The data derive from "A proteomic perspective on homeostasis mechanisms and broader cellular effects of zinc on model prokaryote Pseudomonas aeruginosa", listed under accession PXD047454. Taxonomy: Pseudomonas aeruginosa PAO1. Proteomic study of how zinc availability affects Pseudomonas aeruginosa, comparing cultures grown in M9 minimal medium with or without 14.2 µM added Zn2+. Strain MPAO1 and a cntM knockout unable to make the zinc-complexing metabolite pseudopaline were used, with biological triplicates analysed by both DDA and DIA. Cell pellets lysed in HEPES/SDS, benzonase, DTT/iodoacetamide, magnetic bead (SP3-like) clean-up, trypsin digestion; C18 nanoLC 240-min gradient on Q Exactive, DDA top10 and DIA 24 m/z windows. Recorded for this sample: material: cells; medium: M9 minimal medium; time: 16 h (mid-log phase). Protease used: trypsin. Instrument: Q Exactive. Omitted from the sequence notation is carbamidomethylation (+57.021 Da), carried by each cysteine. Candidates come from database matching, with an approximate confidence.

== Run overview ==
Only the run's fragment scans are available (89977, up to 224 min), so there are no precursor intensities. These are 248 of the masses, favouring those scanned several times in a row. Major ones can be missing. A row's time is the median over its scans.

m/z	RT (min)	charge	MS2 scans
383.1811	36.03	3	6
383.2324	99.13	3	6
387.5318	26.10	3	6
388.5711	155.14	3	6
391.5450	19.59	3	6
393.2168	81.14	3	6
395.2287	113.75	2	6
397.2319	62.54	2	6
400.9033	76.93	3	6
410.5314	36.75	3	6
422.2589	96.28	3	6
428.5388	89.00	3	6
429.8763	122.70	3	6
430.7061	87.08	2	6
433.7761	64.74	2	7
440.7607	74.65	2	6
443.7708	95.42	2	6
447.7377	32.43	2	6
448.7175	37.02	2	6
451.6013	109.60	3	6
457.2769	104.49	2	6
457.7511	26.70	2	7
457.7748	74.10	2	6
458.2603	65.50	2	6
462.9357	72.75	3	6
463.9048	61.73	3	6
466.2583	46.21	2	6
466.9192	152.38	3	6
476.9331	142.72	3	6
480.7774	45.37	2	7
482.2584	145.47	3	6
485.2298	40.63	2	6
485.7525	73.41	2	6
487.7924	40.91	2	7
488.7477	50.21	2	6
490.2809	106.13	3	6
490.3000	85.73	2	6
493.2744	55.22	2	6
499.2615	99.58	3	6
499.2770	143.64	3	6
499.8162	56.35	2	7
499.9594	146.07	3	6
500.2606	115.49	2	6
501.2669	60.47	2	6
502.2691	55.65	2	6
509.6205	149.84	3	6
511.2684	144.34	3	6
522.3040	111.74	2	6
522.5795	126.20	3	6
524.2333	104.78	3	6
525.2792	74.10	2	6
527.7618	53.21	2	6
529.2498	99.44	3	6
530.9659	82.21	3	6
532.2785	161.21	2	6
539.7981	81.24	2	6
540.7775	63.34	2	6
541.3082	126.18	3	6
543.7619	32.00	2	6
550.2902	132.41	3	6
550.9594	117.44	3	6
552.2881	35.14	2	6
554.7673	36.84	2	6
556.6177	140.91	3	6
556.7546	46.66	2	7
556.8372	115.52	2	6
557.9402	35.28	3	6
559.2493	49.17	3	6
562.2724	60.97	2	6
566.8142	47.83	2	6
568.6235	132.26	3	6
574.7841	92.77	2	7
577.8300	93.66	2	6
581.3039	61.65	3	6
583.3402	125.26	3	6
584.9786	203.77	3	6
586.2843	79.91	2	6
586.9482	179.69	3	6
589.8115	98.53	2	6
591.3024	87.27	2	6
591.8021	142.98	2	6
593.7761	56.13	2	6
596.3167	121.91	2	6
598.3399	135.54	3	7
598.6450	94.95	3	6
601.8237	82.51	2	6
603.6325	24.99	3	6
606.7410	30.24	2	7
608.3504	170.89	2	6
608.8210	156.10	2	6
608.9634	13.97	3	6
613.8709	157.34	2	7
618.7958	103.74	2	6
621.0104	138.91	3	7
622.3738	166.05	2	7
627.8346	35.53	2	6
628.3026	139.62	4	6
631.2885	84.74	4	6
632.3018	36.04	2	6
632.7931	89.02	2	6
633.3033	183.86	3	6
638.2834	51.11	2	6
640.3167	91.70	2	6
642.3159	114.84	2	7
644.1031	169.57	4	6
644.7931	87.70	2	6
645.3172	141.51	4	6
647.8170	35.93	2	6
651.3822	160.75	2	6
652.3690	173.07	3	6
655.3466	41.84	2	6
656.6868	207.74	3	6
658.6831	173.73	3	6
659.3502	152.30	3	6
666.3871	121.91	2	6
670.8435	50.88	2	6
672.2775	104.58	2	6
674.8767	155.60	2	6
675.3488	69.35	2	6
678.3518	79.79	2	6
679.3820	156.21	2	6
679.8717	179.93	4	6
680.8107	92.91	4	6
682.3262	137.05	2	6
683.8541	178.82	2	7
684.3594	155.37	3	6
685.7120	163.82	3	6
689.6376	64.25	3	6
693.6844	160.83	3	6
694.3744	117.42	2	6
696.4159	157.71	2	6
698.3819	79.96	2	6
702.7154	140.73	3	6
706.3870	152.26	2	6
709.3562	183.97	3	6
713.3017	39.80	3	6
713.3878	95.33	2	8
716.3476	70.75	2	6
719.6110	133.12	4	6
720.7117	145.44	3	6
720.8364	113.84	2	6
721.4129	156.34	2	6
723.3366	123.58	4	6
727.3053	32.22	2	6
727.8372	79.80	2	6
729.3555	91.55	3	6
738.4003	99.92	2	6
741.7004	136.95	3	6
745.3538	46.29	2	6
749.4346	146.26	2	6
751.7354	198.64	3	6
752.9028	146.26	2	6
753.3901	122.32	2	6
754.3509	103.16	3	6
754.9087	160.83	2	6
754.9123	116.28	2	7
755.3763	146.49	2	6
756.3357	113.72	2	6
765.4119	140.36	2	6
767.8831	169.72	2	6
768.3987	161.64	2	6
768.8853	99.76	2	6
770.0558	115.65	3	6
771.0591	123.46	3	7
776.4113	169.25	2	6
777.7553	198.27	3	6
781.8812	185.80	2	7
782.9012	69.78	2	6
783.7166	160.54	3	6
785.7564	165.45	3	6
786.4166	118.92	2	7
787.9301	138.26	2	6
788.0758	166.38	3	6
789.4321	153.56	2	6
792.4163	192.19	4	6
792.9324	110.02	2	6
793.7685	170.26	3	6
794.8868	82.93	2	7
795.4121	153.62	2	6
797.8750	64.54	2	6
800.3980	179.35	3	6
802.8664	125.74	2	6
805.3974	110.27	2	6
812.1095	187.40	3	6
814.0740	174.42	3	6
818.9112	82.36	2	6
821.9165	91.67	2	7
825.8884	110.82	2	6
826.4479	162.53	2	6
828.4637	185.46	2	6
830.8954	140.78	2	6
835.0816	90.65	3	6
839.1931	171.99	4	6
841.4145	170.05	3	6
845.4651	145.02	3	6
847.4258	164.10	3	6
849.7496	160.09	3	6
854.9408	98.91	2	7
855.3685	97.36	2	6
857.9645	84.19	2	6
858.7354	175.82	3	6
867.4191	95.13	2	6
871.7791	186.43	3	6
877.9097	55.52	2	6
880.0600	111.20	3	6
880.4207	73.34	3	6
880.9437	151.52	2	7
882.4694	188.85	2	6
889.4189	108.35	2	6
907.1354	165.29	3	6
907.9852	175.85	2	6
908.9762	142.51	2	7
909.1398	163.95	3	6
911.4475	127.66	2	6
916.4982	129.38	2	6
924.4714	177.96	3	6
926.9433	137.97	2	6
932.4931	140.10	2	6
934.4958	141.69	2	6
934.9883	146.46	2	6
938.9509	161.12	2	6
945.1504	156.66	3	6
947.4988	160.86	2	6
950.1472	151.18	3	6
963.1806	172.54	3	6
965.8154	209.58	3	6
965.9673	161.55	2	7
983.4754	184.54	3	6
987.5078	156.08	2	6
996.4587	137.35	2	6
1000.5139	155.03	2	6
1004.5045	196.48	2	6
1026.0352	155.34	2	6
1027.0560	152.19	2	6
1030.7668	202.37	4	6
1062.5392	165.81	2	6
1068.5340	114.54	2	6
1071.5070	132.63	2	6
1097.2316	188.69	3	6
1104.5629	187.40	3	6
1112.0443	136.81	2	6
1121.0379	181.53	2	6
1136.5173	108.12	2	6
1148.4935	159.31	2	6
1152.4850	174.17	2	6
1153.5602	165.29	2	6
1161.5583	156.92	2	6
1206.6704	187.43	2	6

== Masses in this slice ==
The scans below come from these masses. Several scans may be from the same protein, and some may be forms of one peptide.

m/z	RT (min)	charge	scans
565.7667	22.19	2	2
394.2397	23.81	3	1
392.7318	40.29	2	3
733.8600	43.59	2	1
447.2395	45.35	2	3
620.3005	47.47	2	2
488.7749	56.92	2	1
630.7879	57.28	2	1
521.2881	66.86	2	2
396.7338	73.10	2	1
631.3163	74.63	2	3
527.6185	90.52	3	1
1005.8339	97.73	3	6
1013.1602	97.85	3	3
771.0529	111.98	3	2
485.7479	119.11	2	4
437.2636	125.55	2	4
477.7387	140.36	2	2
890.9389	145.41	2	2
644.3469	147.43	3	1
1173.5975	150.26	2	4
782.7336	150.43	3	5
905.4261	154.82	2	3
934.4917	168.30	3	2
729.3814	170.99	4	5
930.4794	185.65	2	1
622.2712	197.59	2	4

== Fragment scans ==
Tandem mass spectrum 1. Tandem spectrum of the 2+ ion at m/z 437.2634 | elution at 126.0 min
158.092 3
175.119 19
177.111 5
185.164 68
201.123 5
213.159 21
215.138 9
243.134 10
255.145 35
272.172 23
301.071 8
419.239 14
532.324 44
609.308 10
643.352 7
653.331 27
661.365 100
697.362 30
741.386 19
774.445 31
Best candidate: VLELFPR 99%
Protein: High-affinity branched-chain amino acid transport ATP-binding protein BraG (braG, P21630)
Fragment assignments: 158.092 y1-NH3, 175.119 y1, 185.164 a2, 213.159 b2, 215.138 int LE-CO, 243.134 int LE, 255.145 y2-NH3, 272.172 y2, 419.239 y3, 532.324 y4, 643.352 y5-H2O, 661.365 y5, 774.445 y6

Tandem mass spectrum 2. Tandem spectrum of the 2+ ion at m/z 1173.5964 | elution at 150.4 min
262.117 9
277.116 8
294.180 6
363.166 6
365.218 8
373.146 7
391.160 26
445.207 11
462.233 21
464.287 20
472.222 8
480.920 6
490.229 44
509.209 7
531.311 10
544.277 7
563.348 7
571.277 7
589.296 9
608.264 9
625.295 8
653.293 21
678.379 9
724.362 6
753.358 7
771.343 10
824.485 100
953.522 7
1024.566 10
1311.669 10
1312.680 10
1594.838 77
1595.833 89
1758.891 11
Best candidate: GGFEVVYPSVSAEAEPPVAVVDK 90%
Protein: Thiosulfate-binding protein (cysP, Q9I3L9)
Fragment assignments: 262.117 b3, 277.116 int FE, 294.180 int PPV, 363.166 a4, 365.218 int PPVA, 373.146 b4-H2O, 391.160 b4, 462.233 a5, 464.287 int PPVAV, 472.222 b5-H2O, 490.229 b5, 531.311 y5, 589.296 b6, 824.485 y8, 953.522 y9, 1024.566 y10, 1311.669 y13, 1312.680 y13 M+1, 1594.838 y16, 1595.833 y16 M+1

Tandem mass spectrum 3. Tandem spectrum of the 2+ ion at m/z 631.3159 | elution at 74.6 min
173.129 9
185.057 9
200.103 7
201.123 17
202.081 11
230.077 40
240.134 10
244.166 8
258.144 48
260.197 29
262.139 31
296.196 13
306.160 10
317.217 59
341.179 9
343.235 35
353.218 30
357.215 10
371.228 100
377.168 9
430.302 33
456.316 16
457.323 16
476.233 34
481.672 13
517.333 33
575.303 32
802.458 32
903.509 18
Best candidate: NDSSALVVVDDK 90%
Protein: Nitrite reductase (nirS, P24474)
Fragment assignments: 202.081 a2, 230.077 b2, 262.139 y2, 371.228 int SALV, 377.168 y3, 476.233 y4, 575.303 y5

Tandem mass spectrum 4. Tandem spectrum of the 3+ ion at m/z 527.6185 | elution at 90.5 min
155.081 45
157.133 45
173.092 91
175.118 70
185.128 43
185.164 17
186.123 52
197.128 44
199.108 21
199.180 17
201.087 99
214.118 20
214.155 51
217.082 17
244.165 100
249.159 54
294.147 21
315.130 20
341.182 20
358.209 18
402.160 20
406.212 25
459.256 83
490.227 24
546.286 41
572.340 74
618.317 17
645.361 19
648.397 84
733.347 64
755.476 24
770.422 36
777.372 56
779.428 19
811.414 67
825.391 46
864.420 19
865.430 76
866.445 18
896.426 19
Best candidate: IVMHDTGAALLTNPK 90%
Protein: High-affinity branched-chain amino acid transport ATP-binding protein BraG (braG, P21630)
Fragment assignments: 185.164 a2, 244.165 y2, 341.182 y3-NH3, 358.209 y3, 459.256 y4, 572.340 y5, 825.391 b8, 896.426 b9

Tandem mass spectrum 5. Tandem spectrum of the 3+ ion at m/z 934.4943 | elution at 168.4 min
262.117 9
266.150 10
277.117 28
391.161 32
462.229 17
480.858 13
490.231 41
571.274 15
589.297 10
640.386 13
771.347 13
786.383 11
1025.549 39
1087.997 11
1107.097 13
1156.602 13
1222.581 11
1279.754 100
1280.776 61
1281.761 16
Relative to scan 2, this peptide measures about 455.28 Da heavier. Shared peaks include scan 2's b3, b4, b5 and b6. Moved by the same mass: scan 2's y8 to 1279.754 (y12 here).
Best candidate: GGFEVVYPSVSAEAEPPVAVVDKVVEK 60%; or another sequence or form 40%
Protein: Thiosulfate-binding protein (cysP, Q9I3L9), if the peptide is right
Fragment assignments: 262.117 b3, 277.117 int FE, 391.161 b4, 490.231 b5, 571.274 int PSVSAE, 589.297 b6, 640.386 y12++, 1025.549 y20++, 1107.097 y21++, 1156.602 y22++, 1279.754 y12

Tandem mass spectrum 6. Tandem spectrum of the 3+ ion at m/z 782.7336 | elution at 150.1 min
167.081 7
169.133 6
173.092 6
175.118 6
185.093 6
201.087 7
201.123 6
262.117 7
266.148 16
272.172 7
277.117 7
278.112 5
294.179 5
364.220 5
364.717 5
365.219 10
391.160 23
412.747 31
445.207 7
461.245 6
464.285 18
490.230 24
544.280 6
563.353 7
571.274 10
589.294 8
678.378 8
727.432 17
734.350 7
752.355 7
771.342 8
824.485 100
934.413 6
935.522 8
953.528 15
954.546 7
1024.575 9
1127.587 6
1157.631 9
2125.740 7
The same neutral mass as scan 2, at another charge and at about the same time. Shared peaks include that scan's b3, b4, b5, b6, y8, y9 and y10.
Best candidate: GGFEVVYPSVSAEAEPPVAVVDK 90%
Protein: Thiosulfate-binding protein (cysP, Q9I3L9)
Fragment assignments: 167.081 int PS-H2O, 173.092 int AE-CO, 185.093 int PS, 201.087 int AE, 262.117 b3, 277.117 int FE, 294.179 int PPV, 364.220 y7++, 365.219 int PPVA, 391.160 b4, 412.747 y8++, 464.285 int PPVAV, 490.230 b5, 563.353 int PPVAVV, 571.274 int PSVSAE, 589.294 b6, 727.432 y7, 734.350 b7-H2O, 752.355 b7, 824.485 y8, 935.522 y9-H2O, 953.528 y9, 1024.575 y10

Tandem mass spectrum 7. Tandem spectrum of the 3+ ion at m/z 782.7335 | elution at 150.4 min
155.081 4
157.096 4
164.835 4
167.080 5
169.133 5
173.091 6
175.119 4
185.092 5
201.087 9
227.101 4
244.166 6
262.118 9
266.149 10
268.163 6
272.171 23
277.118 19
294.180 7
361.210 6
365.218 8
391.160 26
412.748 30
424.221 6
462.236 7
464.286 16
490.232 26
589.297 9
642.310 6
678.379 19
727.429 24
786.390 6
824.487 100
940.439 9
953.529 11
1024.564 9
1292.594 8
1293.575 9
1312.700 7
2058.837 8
The same precursor as scan 6 and at about the same time. The peaks in common include scan 6's b4, b5, b6, y7, y8, y8++, y9 and y10.
Best candidate: GGFEVVYPSVSAEAEPPVAVVDK 90%
Protein: Thiosulfate-binding protein (cysP, Q9I3L9)
Fragment assignments: 157.096 int PS-CO, 167.080 int PS-H2O, 173.091 int AE-CO, 185.092 int PS, 201.087 int AE, 227.101 int EP, 262.118 b3, 268.163 int PVA, 277.118 int FE, 294.180 int PPV, 361.210 y3, 365.218 int PPVA, 391.160 b4, 412.748 y8++, 462.236 a5, 464.286 int PPVAV, 490.232 b5, 589.297 b6, 727.429 y7, 824.487 y8, 953.529 y9, 1024.564 y10

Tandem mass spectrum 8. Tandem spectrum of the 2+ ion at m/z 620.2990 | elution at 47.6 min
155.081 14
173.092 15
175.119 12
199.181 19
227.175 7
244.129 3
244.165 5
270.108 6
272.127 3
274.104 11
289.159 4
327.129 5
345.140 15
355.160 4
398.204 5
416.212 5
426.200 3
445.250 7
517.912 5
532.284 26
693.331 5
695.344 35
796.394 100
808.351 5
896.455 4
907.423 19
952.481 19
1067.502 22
Best candidate: ATDGVTYSGVNR 99%
Protein: Phospholipid/glycerol acyltransferase domain-containing protein (PA4636, Q9HVF5)
Fragment assignments: 155.081 b2-H2O, 173.092 b2, 175.119 y1, 244.129 int SGV, 270.108 b3-H2O, 274.104 int TDG, 289.159 y2, 327.129 b4-H2O, 345.140 b4, 426.200 b5-H2O, 445.250 y4, 532.284 y5, 695.344 y6, 796.394 y7, 952.481 y9, 1067.502 y10

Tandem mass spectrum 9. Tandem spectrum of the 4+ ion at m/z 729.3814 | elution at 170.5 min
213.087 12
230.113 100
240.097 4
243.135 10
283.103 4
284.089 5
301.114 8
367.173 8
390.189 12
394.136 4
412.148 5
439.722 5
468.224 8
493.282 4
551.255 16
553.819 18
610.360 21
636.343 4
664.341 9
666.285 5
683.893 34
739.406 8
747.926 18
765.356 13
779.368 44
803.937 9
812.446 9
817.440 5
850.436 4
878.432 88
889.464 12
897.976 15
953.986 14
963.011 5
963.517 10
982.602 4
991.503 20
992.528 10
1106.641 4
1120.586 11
Best candidate: no reliable match

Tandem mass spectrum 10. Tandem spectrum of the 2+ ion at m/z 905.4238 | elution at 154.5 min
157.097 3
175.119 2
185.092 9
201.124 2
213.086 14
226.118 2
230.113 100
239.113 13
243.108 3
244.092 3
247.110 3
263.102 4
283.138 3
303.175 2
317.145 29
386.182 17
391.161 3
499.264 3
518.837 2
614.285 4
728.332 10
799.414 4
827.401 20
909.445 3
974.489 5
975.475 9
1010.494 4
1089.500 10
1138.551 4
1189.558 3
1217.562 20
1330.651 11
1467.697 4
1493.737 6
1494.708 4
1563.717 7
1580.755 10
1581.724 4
Best candidate: THFIDGGVFDQIYSPN 99%
Protein: Thiosulfate-binding protein (cysP, Q9I3L9)
Fragment assignments: 157.097 int GV, 185.092 int SP, 213.086 y2-NH3, 230.113 y2, 239.113 b2, 244.092 int DQ, 263.102 int FD, 317.145 y3, 386.182 b3, 391.161 int FDQ, 499.264 b4, 614.285 b5, 728.332 b7, 799.414 a8, 827.401 b8, 974.489 b9, 1089.500 b10, 1189.558 a11, 1217.562 b11, 1330.651 b12, 1563.717 b14-NH3, 1580.755 b14

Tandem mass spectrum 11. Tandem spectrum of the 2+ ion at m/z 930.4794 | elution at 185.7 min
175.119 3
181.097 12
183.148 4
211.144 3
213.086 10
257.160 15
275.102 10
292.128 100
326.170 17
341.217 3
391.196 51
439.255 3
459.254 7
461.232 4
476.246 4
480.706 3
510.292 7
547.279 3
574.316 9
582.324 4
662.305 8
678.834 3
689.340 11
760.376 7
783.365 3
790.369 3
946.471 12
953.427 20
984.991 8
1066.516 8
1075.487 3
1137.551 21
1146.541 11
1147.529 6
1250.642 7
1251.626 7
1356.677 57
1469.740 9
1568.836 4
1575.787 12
Best candidate: YQVLPIAEWADLGEGAK 99%
Protein: Nitrite reductase (nirS, P24474)
Fragment assignments: 183.148 int LP-CO, 211.144 int LP, 257.160 y3-H2O, 275.102 b2-NH3, 292.128 b2, 341.217 int QVL, 391.196 b3, 461.232 y5, 574.316 y6, 678.834 y13++, 689.340 y7, 760.376 y8, 946.471 y9, 1075.487 y10, 1146.541 y11, 1356.677 y13, 1469.740 y14, 1568.836 y15
Probable co-eluting peptide: GGGIPDLIAIYQDASGNAK (2+, m/z 930.48): 476.246 y5, 547.279 y6, 662.305 y7, 790.369 y8, 953.427 y9, 1066.516 y10, 1137.551 y11, 1575.787 y15

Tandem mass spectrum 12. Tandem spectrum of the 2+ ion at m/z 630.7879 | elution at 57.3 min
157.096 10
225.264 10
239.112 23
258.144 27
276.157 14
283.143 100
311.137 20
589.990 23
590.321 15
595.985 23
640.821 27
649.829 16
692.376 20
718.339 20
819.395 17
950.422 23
Best candidate: YFMTAANNSNK 90%
Protein: Nitrite reductase (nirS, P24474)
Fragment assignments: 283.143 a2, 311.137 b2, 718.339 y7, 819.395 y8, 950.422 y9

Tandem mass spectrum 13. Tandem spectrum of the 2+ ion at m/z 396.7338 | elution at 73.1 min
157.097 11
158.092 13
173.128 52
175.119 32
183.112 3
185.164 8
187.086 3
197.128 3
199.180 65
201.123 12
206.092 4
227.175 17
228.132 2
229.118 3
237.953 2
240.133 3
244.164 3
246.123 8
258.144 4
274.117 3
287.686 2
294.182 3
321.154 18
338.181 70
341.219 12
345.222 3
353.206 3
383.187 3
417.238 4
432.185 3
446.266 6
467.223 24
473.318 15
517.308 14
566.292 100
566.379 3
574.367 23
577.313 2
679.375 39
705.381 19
Best candidate: LLNFSAK 80%; or another sequence or form 20%
Protein: Alkaline phosphatase family protein (GUL26_32810, A0A7S6C6X8), if the peptide is right
Fragment assignments: 199.180 a2, 201.123 y2-NH3, 227.175 b2, 341.219 b3, 566.292 y5, 679.375 y6

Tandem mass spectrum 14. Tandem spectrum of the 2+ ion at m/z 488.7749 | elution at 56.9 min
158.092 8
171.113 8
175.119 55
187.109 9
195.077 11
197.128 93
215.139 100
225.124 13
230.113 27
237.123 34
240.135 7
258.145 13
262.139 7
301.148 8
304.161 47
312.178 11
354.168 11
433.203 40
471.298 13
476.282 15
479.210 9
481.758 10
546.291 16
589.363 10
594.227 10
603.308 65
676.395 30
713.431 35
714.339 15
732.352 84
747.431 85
Best candidate: TQASLSTLR 99%
Protein: Probable plasmid partitioning protein (PA1462, G3XCW7)
Fragment assignments: 158.092 y1-NH3, 175.119 y1, 230.113 b2, 301.148 b3, 476.282 y4, 589.363 y5, 676.395 y6, 747.431 y7

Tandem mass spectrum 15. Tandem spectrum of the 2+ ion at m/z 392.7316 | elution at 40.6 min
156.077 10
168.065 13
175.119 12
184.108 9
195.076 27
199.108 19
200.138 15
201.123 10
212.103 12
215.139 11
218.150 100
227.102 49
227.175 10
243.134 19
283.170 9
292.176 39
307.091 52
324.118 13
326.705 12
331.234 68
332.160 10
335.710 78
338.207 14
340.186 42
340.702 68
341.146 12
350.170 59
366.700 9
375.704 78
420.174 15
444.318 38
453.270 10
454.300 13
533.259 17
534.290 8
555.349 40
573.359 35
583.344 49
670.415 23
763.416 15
Best candidate: NPEILAK 99%
Protein: Thiosulfate-binding protein (cysP, Q9I3L9)
Fragment assignments: 184.108 a2, 195.076 b2-NH3, 199.108 int PE-CO, 200.138 y2-H2O, 201.123 y2-NH3, 212.103 b2, 215.139 int EI-CO, 218.150 y2, 227.102 int PE, 227.175 int IL, 243.134 int EI, 324.118 b3-NH3, 326.705 y6-H2O++, 331.234 y3, 335.710 y6++, 340.186 int PEI, 341.146 b3, 444.318 y4, 453.270 int PEIL, 555.349 y5-H2O, 573.359 y5, 670.415 y6

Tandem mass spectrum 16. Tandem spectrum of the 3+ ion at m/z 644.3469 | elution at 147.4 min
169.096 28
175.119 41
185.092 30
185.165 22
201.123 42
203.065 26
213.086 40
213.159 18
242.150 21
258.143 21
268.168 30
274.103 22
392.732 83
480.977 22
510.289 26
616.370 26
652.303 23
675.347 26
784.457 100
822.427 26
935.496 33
Best candidate: SDALQHIGLPDPAVLEQK 90%
Protein: Protein-export membrane protein SecG (secG, Q9HV52)
Fragment assignments: 169.096 int PA, 185.092 int PD-CO, 185.165 int VL-CO, 203.065 b2, 213.086 int PD, 213.159 int VL, 242.150 int LQ, 258.143 y2-NH3, 268.168 int GLP, 274.103 b3, 392.732 y7++, 510.289 int PAVLE, 616.370 y5, 652.303 b6, 784.457 y7, 935.496 b9

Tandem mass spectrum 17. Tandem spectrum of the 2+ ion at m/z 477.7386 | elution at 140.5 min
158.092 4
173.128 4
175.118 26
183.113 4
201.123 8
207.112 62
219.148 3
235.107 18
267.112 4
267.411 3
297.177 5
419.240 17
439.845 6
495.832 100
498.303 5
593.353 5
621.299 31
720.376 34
Best candidate: SFVSDLMR 99%
Protein: Phospholipid/glycerol acyltransferase domain-containing protein (PA4636, Q9HVF5)
Fragment assignments: 158.092 y1-NH3, 175.118 y1, 207.112 a2, 235.107 b2, 419.240 y3, 621.299 y5

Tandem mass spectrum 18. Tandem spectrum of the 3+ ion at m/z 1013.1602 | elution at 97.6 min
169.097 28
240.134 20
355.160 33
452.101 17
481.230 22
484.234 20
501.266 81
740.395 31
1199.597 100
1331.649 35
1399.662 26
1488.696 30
Best candidate: APAADDVPVLQEQSKPAESAGDVPAAPEQK with a sodium ion in place of a proton (+21.982 Da) (unlocalised) 40%; or another sequence or form 60%
Protein: Protein-export membrane protein SecG (secG, Q9HV52), if the peptide is right
Fragment assignments: 169.097 b2, 240.134 b3, 355.160 int PEQ, 484.234 y4-NH3, 501.266 y4, 740.395 y7, 1199.597 y23++, 1399.662 y27++, 1488.696 y15

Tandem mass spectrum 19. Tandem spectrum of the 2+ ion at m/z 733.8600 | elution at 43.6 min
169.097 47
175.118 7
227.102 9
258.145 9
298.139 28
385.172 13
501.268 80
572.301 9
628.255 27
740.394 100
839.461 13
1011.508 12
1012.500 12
Best candidate: PAESAGDVPAAPEQK 99%
Protein: Protein-export membrane protein SecG (secG, Q9HV52)
Fragment assignments: 169.097 b2, 227.102 int PE, 258.145 y2-NH3, 298.139 b3, 385.172 b4, 501.268 y4, 572.301 y5, 628.255 b7, 740.394 y7, 839.461 y8, 1011.508 y10

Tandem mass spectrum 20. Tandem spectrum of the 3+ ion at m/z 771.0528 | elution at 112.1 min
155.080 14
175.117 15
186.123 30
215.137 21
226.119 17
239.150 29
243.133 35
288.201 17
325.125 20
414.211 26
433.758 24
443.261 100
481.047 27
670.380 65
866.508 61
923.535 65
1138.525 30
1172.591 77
Best candidate: VRPGPWDDSGASYGPVINPQAK 60%; or another sequence or form 40%
Protein: Methylmalonate-semialdehyde dehydrogenase [acylating] (mmsA, P28810), if the peptide is right
Fragment assignments: 155.080 int PG, 226.119 int PQ, 239.150 b2-NH3, 433.758 y8++, 443.261 y4, 866.508 y8, 923.535 y9, 1138.525 b11

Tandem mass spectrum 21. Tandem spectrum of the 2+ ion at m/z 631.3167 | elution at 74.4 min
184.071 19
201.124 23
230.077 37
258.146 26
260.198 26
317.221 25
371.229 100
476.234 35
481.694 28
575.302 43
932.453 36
Same precursor as scan 3 and at about the same time. Recurring here: scan 3's b2, y4 and y5.
Best candidate: NDSSALVVVDDK 90%
Protein: Nitrite reductase (nirS, P24474)
Fragment assignments: 230.077 b2, 371.229 int SALV, 476.234 y4, 575.302 y5

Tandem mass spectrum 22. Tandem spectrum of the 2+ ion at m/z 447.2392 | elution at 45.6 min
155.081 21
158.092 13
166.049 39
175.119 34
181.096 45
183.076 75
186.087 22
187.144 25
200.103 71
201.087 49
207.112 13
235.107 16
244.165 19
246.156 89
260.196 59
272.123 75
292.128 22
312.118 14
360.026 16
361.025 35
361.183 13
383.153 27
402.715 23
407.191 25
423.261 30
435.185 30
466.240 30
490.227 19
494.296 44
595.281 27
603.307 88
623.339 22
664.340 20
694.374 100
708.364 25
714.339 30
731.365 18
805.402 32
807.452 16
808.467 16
Best candidate: AQAEAYLK 99%
Protein: Thiosulfate-binding protein (cysP, Q9I3L9)
Fragment assignments: 183.076 b2-NH3, 200.103 b2, 260.196 y2, 272.123 int AEA, 383.153 b4-NH3, 402.715 y7-H2O++, 423.261 y3, 435.185 int AEAY, 494.296 y4, 623.339 y5, 694.374 y6, 805.402 y7-NH3
Probable co-eluting peptide: YQLEDAR (2+, m/z 447.72): 175.119 y1, 246.156 y2, 292.128 b2, 361.183 y3, 490.227 y4, 603.307 y5, 731.365 y6

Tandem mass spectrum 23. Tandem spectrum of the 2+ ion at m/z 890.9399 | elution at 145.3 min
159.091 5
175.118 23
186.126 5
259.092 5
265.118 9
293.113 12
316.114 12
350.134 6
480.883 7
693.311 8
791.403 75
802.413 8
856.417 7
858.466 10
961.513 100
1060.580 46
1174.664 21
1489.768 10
Best candidate: YEGEELVGLPSSTIMR 90%
Protein: High-affinity branched-chain amino acid transport ATP-binding protein BraG (braG, P21630)
Fragment assignments: 175.118 y1, 259.092 int EE, 265.118 a2, 293.113 b2, 316.114 int EGE, 350.134 b3, 791.403 y7, 961.513 y9, 1060.580 y10

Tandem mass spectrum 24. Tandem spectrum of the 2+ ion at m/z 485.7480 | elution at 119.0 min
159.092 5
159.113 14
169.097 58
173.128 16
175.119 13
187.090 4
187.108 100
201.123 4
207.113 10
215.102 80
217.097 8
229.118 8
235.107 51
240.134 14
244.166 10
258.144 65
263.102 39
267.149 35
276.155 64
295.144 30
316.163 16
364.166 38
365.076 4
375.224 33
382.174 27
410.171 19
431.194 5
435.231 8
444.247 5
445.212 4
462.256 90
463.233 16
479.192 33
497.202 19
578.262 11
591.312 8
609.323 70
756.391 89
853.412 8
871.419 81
Best candidate: VDFFSVEK 99%
Protein: Thiosulfate-binding protein (cysP, Q9I3L9)
Fragment assignments: 187.108 a2, 201.123 int VE-CO, 207.113 int FS-CO, 215.102 b2, 217.097 int FS-H2O, 229.118 int VE, 235.107 int FS, 258.144 y2-H2O, 263.102 int DF, 267.149 int FF-CO, 276.155 y2, 295.144 int FF, 364.166 int FFS-H2O, 375.224 y3, 382.174 int FFS, 410.171 int DFF, 444.247 y4-H2O, 462.256 y4, 497.202 int DFFS, 578.262 b5-H2O, 591.312 y5-H2O, 609.323 y5, 756.391 y6, 853.412 y7-H2O, 871.419 y7

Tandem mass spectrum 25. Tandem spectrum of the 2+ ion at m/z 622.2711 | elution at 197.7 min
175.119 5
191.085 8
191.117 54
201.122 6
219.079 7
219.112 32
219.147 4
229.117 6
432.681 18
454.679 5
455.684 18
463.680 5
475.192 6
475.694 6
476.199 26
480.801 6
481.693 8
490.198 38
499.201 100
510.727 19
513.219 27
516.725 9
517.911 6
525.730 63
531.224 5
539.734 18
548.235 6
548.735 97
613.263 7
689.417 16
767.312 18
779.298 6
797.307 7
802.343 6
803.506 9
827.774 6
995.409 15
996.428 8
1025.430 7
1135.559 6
Best candidate: no reliable match

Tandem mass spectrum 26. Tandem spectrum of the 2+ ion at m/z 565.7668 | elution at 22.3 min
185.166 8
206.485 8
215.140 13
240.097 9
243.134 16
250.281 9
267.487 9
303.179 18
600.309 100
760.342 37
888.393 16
Best candidate: LEQCPAEQR 99%
Protein: Phospholipid/glycerol acyltransferase domain-containing protein (PA4636, Q9HVF5)
Fragment assignments: 215.140 a2, 243.134 b2, 303.179 y2, 600.309 y5, 760.342 y6, 888.393 y7

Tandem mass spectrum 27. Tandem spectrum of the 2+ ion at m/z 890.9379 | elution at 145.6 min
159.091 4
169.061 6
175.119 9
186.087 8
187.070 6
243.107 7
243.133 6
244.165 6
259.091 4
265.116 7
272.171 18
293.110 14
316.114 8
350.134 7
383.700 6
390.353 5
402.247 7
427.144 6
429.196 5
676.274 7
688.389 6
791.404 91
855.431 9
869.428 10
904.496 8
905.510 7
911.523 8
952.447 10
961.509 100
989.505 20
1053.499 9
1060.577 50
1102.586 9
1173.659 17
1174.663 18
The same precursor as scan 23 and at about the same time. Shared peaks include scan 23's b2, b3, y1, y7, y9 and y10.
Best candidate: YEGEELVGLPSSTIMR 90%
Protein: High-affinity branched-chain amino acid transport ATP-binding protein BraG (braG, P21630)
Fragment assignments: 169.061 int EG-H2O, 175.119 y1, 187.070 int EG, 243.133 int EL, 259.091 int EE, 265.116 a2, 293.110 b2, 316.114 int EGE, 350.134 b3, 429.196 int GEEL, 791.404 y7, 904.496 y8, 961.509 y9, 1060.577 y10, 1173.659 y11, 1174.663 y11 M+1

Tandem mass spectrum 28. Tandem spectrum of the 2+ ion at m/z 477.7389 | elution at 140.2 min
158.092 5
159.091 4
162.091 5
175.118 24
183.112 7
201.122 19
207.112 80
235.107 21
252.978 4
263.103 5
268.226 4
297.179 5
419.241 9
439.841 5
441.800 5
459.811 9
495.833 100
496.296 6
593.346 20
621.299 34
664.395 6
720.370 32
Same precursor as scan 17 and at about the same time. Recurring here: scan 17's b2, y1, y3 and y5.
Best candidate: SFVSDLMR 98%
Protein: Phospholipid/glycerol acyltransferase domain-containing protein (PA4636, Q9HVF5)
Fragment assignments: 158.092 y1-NH3, 175.118 y1, 207.112 a2, 235.107 b2, 419.241 y3, 621.299 y5, 720.370 y6

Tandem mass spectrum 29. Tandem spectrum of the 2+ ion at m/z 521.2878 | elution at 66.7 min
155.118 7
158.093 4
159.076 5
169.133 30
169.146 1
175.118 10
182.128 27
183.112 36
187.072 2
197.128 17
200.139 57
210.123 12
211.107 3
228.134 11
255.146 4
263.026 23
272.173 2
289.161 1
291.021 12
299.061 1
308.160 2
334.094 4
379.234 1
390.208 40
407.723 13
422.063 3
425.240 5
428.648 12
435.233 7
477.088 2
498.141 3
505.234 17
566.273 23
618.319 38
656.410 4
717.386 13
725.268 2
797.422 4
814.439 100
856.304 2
Best candidate: QVPVLDTGGR 99%
Protein: Thiosulfate-binding protein (cysP, Q9I3L9)
Fragment assignments: 158.093 y1-NH3, 159.076 int TG, 169.133 int VP-CO, 175.118 y1, 197.128 int VP, 200.139 a2, 210.123 b2-H2O, 211.107 b2-NH3, 228.134 b2, 289.161 y3, 308.160 b3-NH3, 390.208 y4, 407.723 y8++, 425.240 int PVLD, 505.234 y5, 618.319 y6, 717.386 y7, 814.439 y8

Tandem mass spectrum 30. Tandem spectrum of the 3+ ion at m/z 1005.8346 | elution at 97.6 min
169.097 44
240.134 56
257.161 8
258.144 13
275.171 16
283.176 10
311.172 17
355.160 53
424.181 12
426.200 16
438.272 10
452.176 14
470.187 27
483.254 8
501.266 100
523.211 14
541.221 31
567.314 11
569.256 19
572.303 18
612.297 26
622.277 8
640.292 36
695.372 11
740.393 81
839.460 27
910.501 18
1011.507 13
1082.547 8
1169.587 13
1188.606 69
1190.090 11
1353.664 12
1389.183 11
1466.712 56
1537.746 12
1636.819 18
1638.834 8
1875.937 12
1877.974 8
Compared with scan 19, this peptide measures about 1548.78 Da heavier. Recurring here: scan 19's y4, y5, y7, y8 and y10.
Best candidate: APAADDVPVLQEQSKPAESAGDVPAAPEQK 99%
Protein: Protein-export membrane protein SecG (secG, Q9HV52)
Fragment assignments: 169.097 b2, 240.134 b3, 257.161 y2-H2O, 258.144 y2-NH3, 275.171 y2, 283.176 a4, 311.172 b4, 355.160 int PEQ, 426.200 b5, 438.272 int PVLQ, 470.187 int PAADD, 483.254 y4-H2O, 501.266 y4, 523.211 b6-H2O, 541.221 b6, 567.314 int PVLQE, 569.256 int PAADDV, 572.303 y5, 612.297 a7, 622.277 b7-H2O, 640.292 b7, 695.372 int PVLQEQ, 740.393 y7, 839.460 y8, 1011.507 y10, 1082.547 y11, 1169.587 y12, 1188.606 y23++, 1466.712 y15

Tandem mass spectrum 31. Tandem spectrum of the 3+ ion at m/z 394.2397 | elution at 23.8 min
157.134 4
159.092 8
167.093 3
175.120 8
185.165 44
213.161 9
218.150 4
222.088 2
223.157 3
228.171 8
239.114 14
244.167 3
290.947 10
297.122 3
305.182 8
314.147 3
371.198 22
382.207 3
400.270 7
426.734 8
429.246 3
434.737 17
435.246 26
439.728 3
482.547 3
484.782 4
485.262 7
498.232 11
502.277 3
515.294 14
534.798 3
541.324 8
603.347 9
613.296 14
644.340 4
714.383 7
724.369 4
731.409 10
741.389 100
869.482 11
Best candidate: VLVKPEDRPK 99%
Protein: Nitrite reductase (nirS, P24474)
Fragment assignments: 185.165 a2, 213.161 b2, 228.171 int VK, 244.167 y2, 371.198 y6++, 400.270 y3, 426.734 y7-NH3++, 435.246 y7++, 484.782 y8++, 498.232 int PEDR, 515.294 y4, 541.324 y9++, 644.340 y5, 724.369 y6-NH3, 741.389 y6, 869.482 y7

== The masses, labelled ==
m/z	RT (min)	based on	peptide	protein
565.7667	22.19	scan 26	LEQCPAEQR	Phospholipid/glycerol acyltransferase domain-containing protein (Q9HVF5)
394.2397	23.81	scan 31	VLVKPEDRPK	nirS
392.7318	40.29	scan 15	NPEILAK	cysP
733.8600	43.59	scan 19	PAESAGDVPAAPEQK	secG
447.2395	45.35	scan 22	AQAEAYLK	cysP
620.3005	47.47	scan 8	ATDGVTYSGVNR	Phospholipid/glycerol acyltransferase domain-containing protein (Q9HVF5)
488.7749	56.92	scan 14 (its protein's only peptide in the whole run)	TQASLSTLR	Probable plasmid partitioning protein (G3XCW7) (rests on one peptide)
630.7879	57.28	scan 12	YFMTAANNSNK	nirS
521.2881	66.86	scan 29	QVPVLDTGGR	cysP
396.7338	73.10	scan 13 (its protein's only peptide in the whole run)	LLNFSAK (uncertain)	Alkaline phosphatase family protein (A0A7S6C6X8), if the peptide is right (rests on one peptide)
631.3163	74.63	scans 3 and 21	NDSSALVVVDDK	nirS
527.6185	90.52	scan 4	IVMHDTGAALLTNPK	braG
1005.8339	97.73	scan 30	APAADDVPVLQEQSKPAESAGDVPAAPEQK	secG
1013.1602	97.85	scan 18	APAADDVPVLQEQSKPAESAGDVPAAPEQK, carrying a sodium ion in place of a proton (+21.982 Da) at an undetermined site (only a guess)	secG, if the peptide is right
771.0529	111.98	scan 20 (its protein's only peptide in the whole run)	VRPGPWDDSGASYGPVINPQAK (uncertain)	mmsA, if the peptide is right (rests on one peptide)
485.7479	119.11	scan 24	VDFFSVEK	cysP
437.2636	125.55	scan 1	VLELFPR	braG
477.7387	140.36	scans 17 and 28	SFVSDLMR	Phospholipid/glycerol acyltransferase domain-containing protein (Q9HVF5)
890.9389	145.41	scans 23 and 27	YEGEELVGLPSSTIMR	braG
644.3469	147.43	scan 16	SDALQHIGLPDPAVLEQK	secG
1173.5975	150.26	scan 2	GGFEVVYPSVSAEAEPPVAVVDK	cysP
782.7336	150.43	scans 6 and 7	GGFEVVYPSVSAEAEPPVAVVDK	cysP
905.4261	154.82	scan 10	THFIDGGVFDQIYSPN	cysP
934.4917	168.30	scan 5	GGFEVVYPSVSAEAEPPVAVVDKVVEK (uncertain)	cysP, if the peptide is right
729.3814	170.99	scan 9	unknown	-
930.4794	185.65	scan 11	YQVLPIAEWADLGEGAK	nirS
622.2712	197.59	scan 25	unknown	-

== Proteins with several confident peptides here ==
- Scans 1, 4, 23 and 27: 3 peptides of High-affinity branched-chain amino acid transport ATP-binding protein BraG (braG, P21630). These scans cover residues 60-75, 116-122 and 211-225 of its 233 residues.
- Scans 2, 6, 7, 10, 15, 22, 24 and 29: 6 peptides of Thiosulfate-binding protein (cysP, Q9I3L9). These scans cover residues 186-195, 227-249, 258-265, 285-291, 299-306 and 317-332 of its 332 residues. Scan 5 may belong here too.
- Scans 3, 11, 12, 21 and 31: 4 peptides of Nitrite reductase (nirS, P24474). These scans cover residues 155-164, 362-372, 488-504 and 527-538 of its 568 residues.
- Scans 8, 17, 26 and 28: 3 peptides of Phospholipid/glycerol acyltransferase domain-containing protein (PA4636, Q9HVF5). These scans cover residues 85-96, 143-150 and 357-365 of its 386 residues.
- Scans 16, 19 and 30: 3 peptides of Protein-export membrane protein SecG (secG, Q9HV52). These scans cover residues 79-96 and 100-129 of its 129 residues. Scan 18 may belong here too.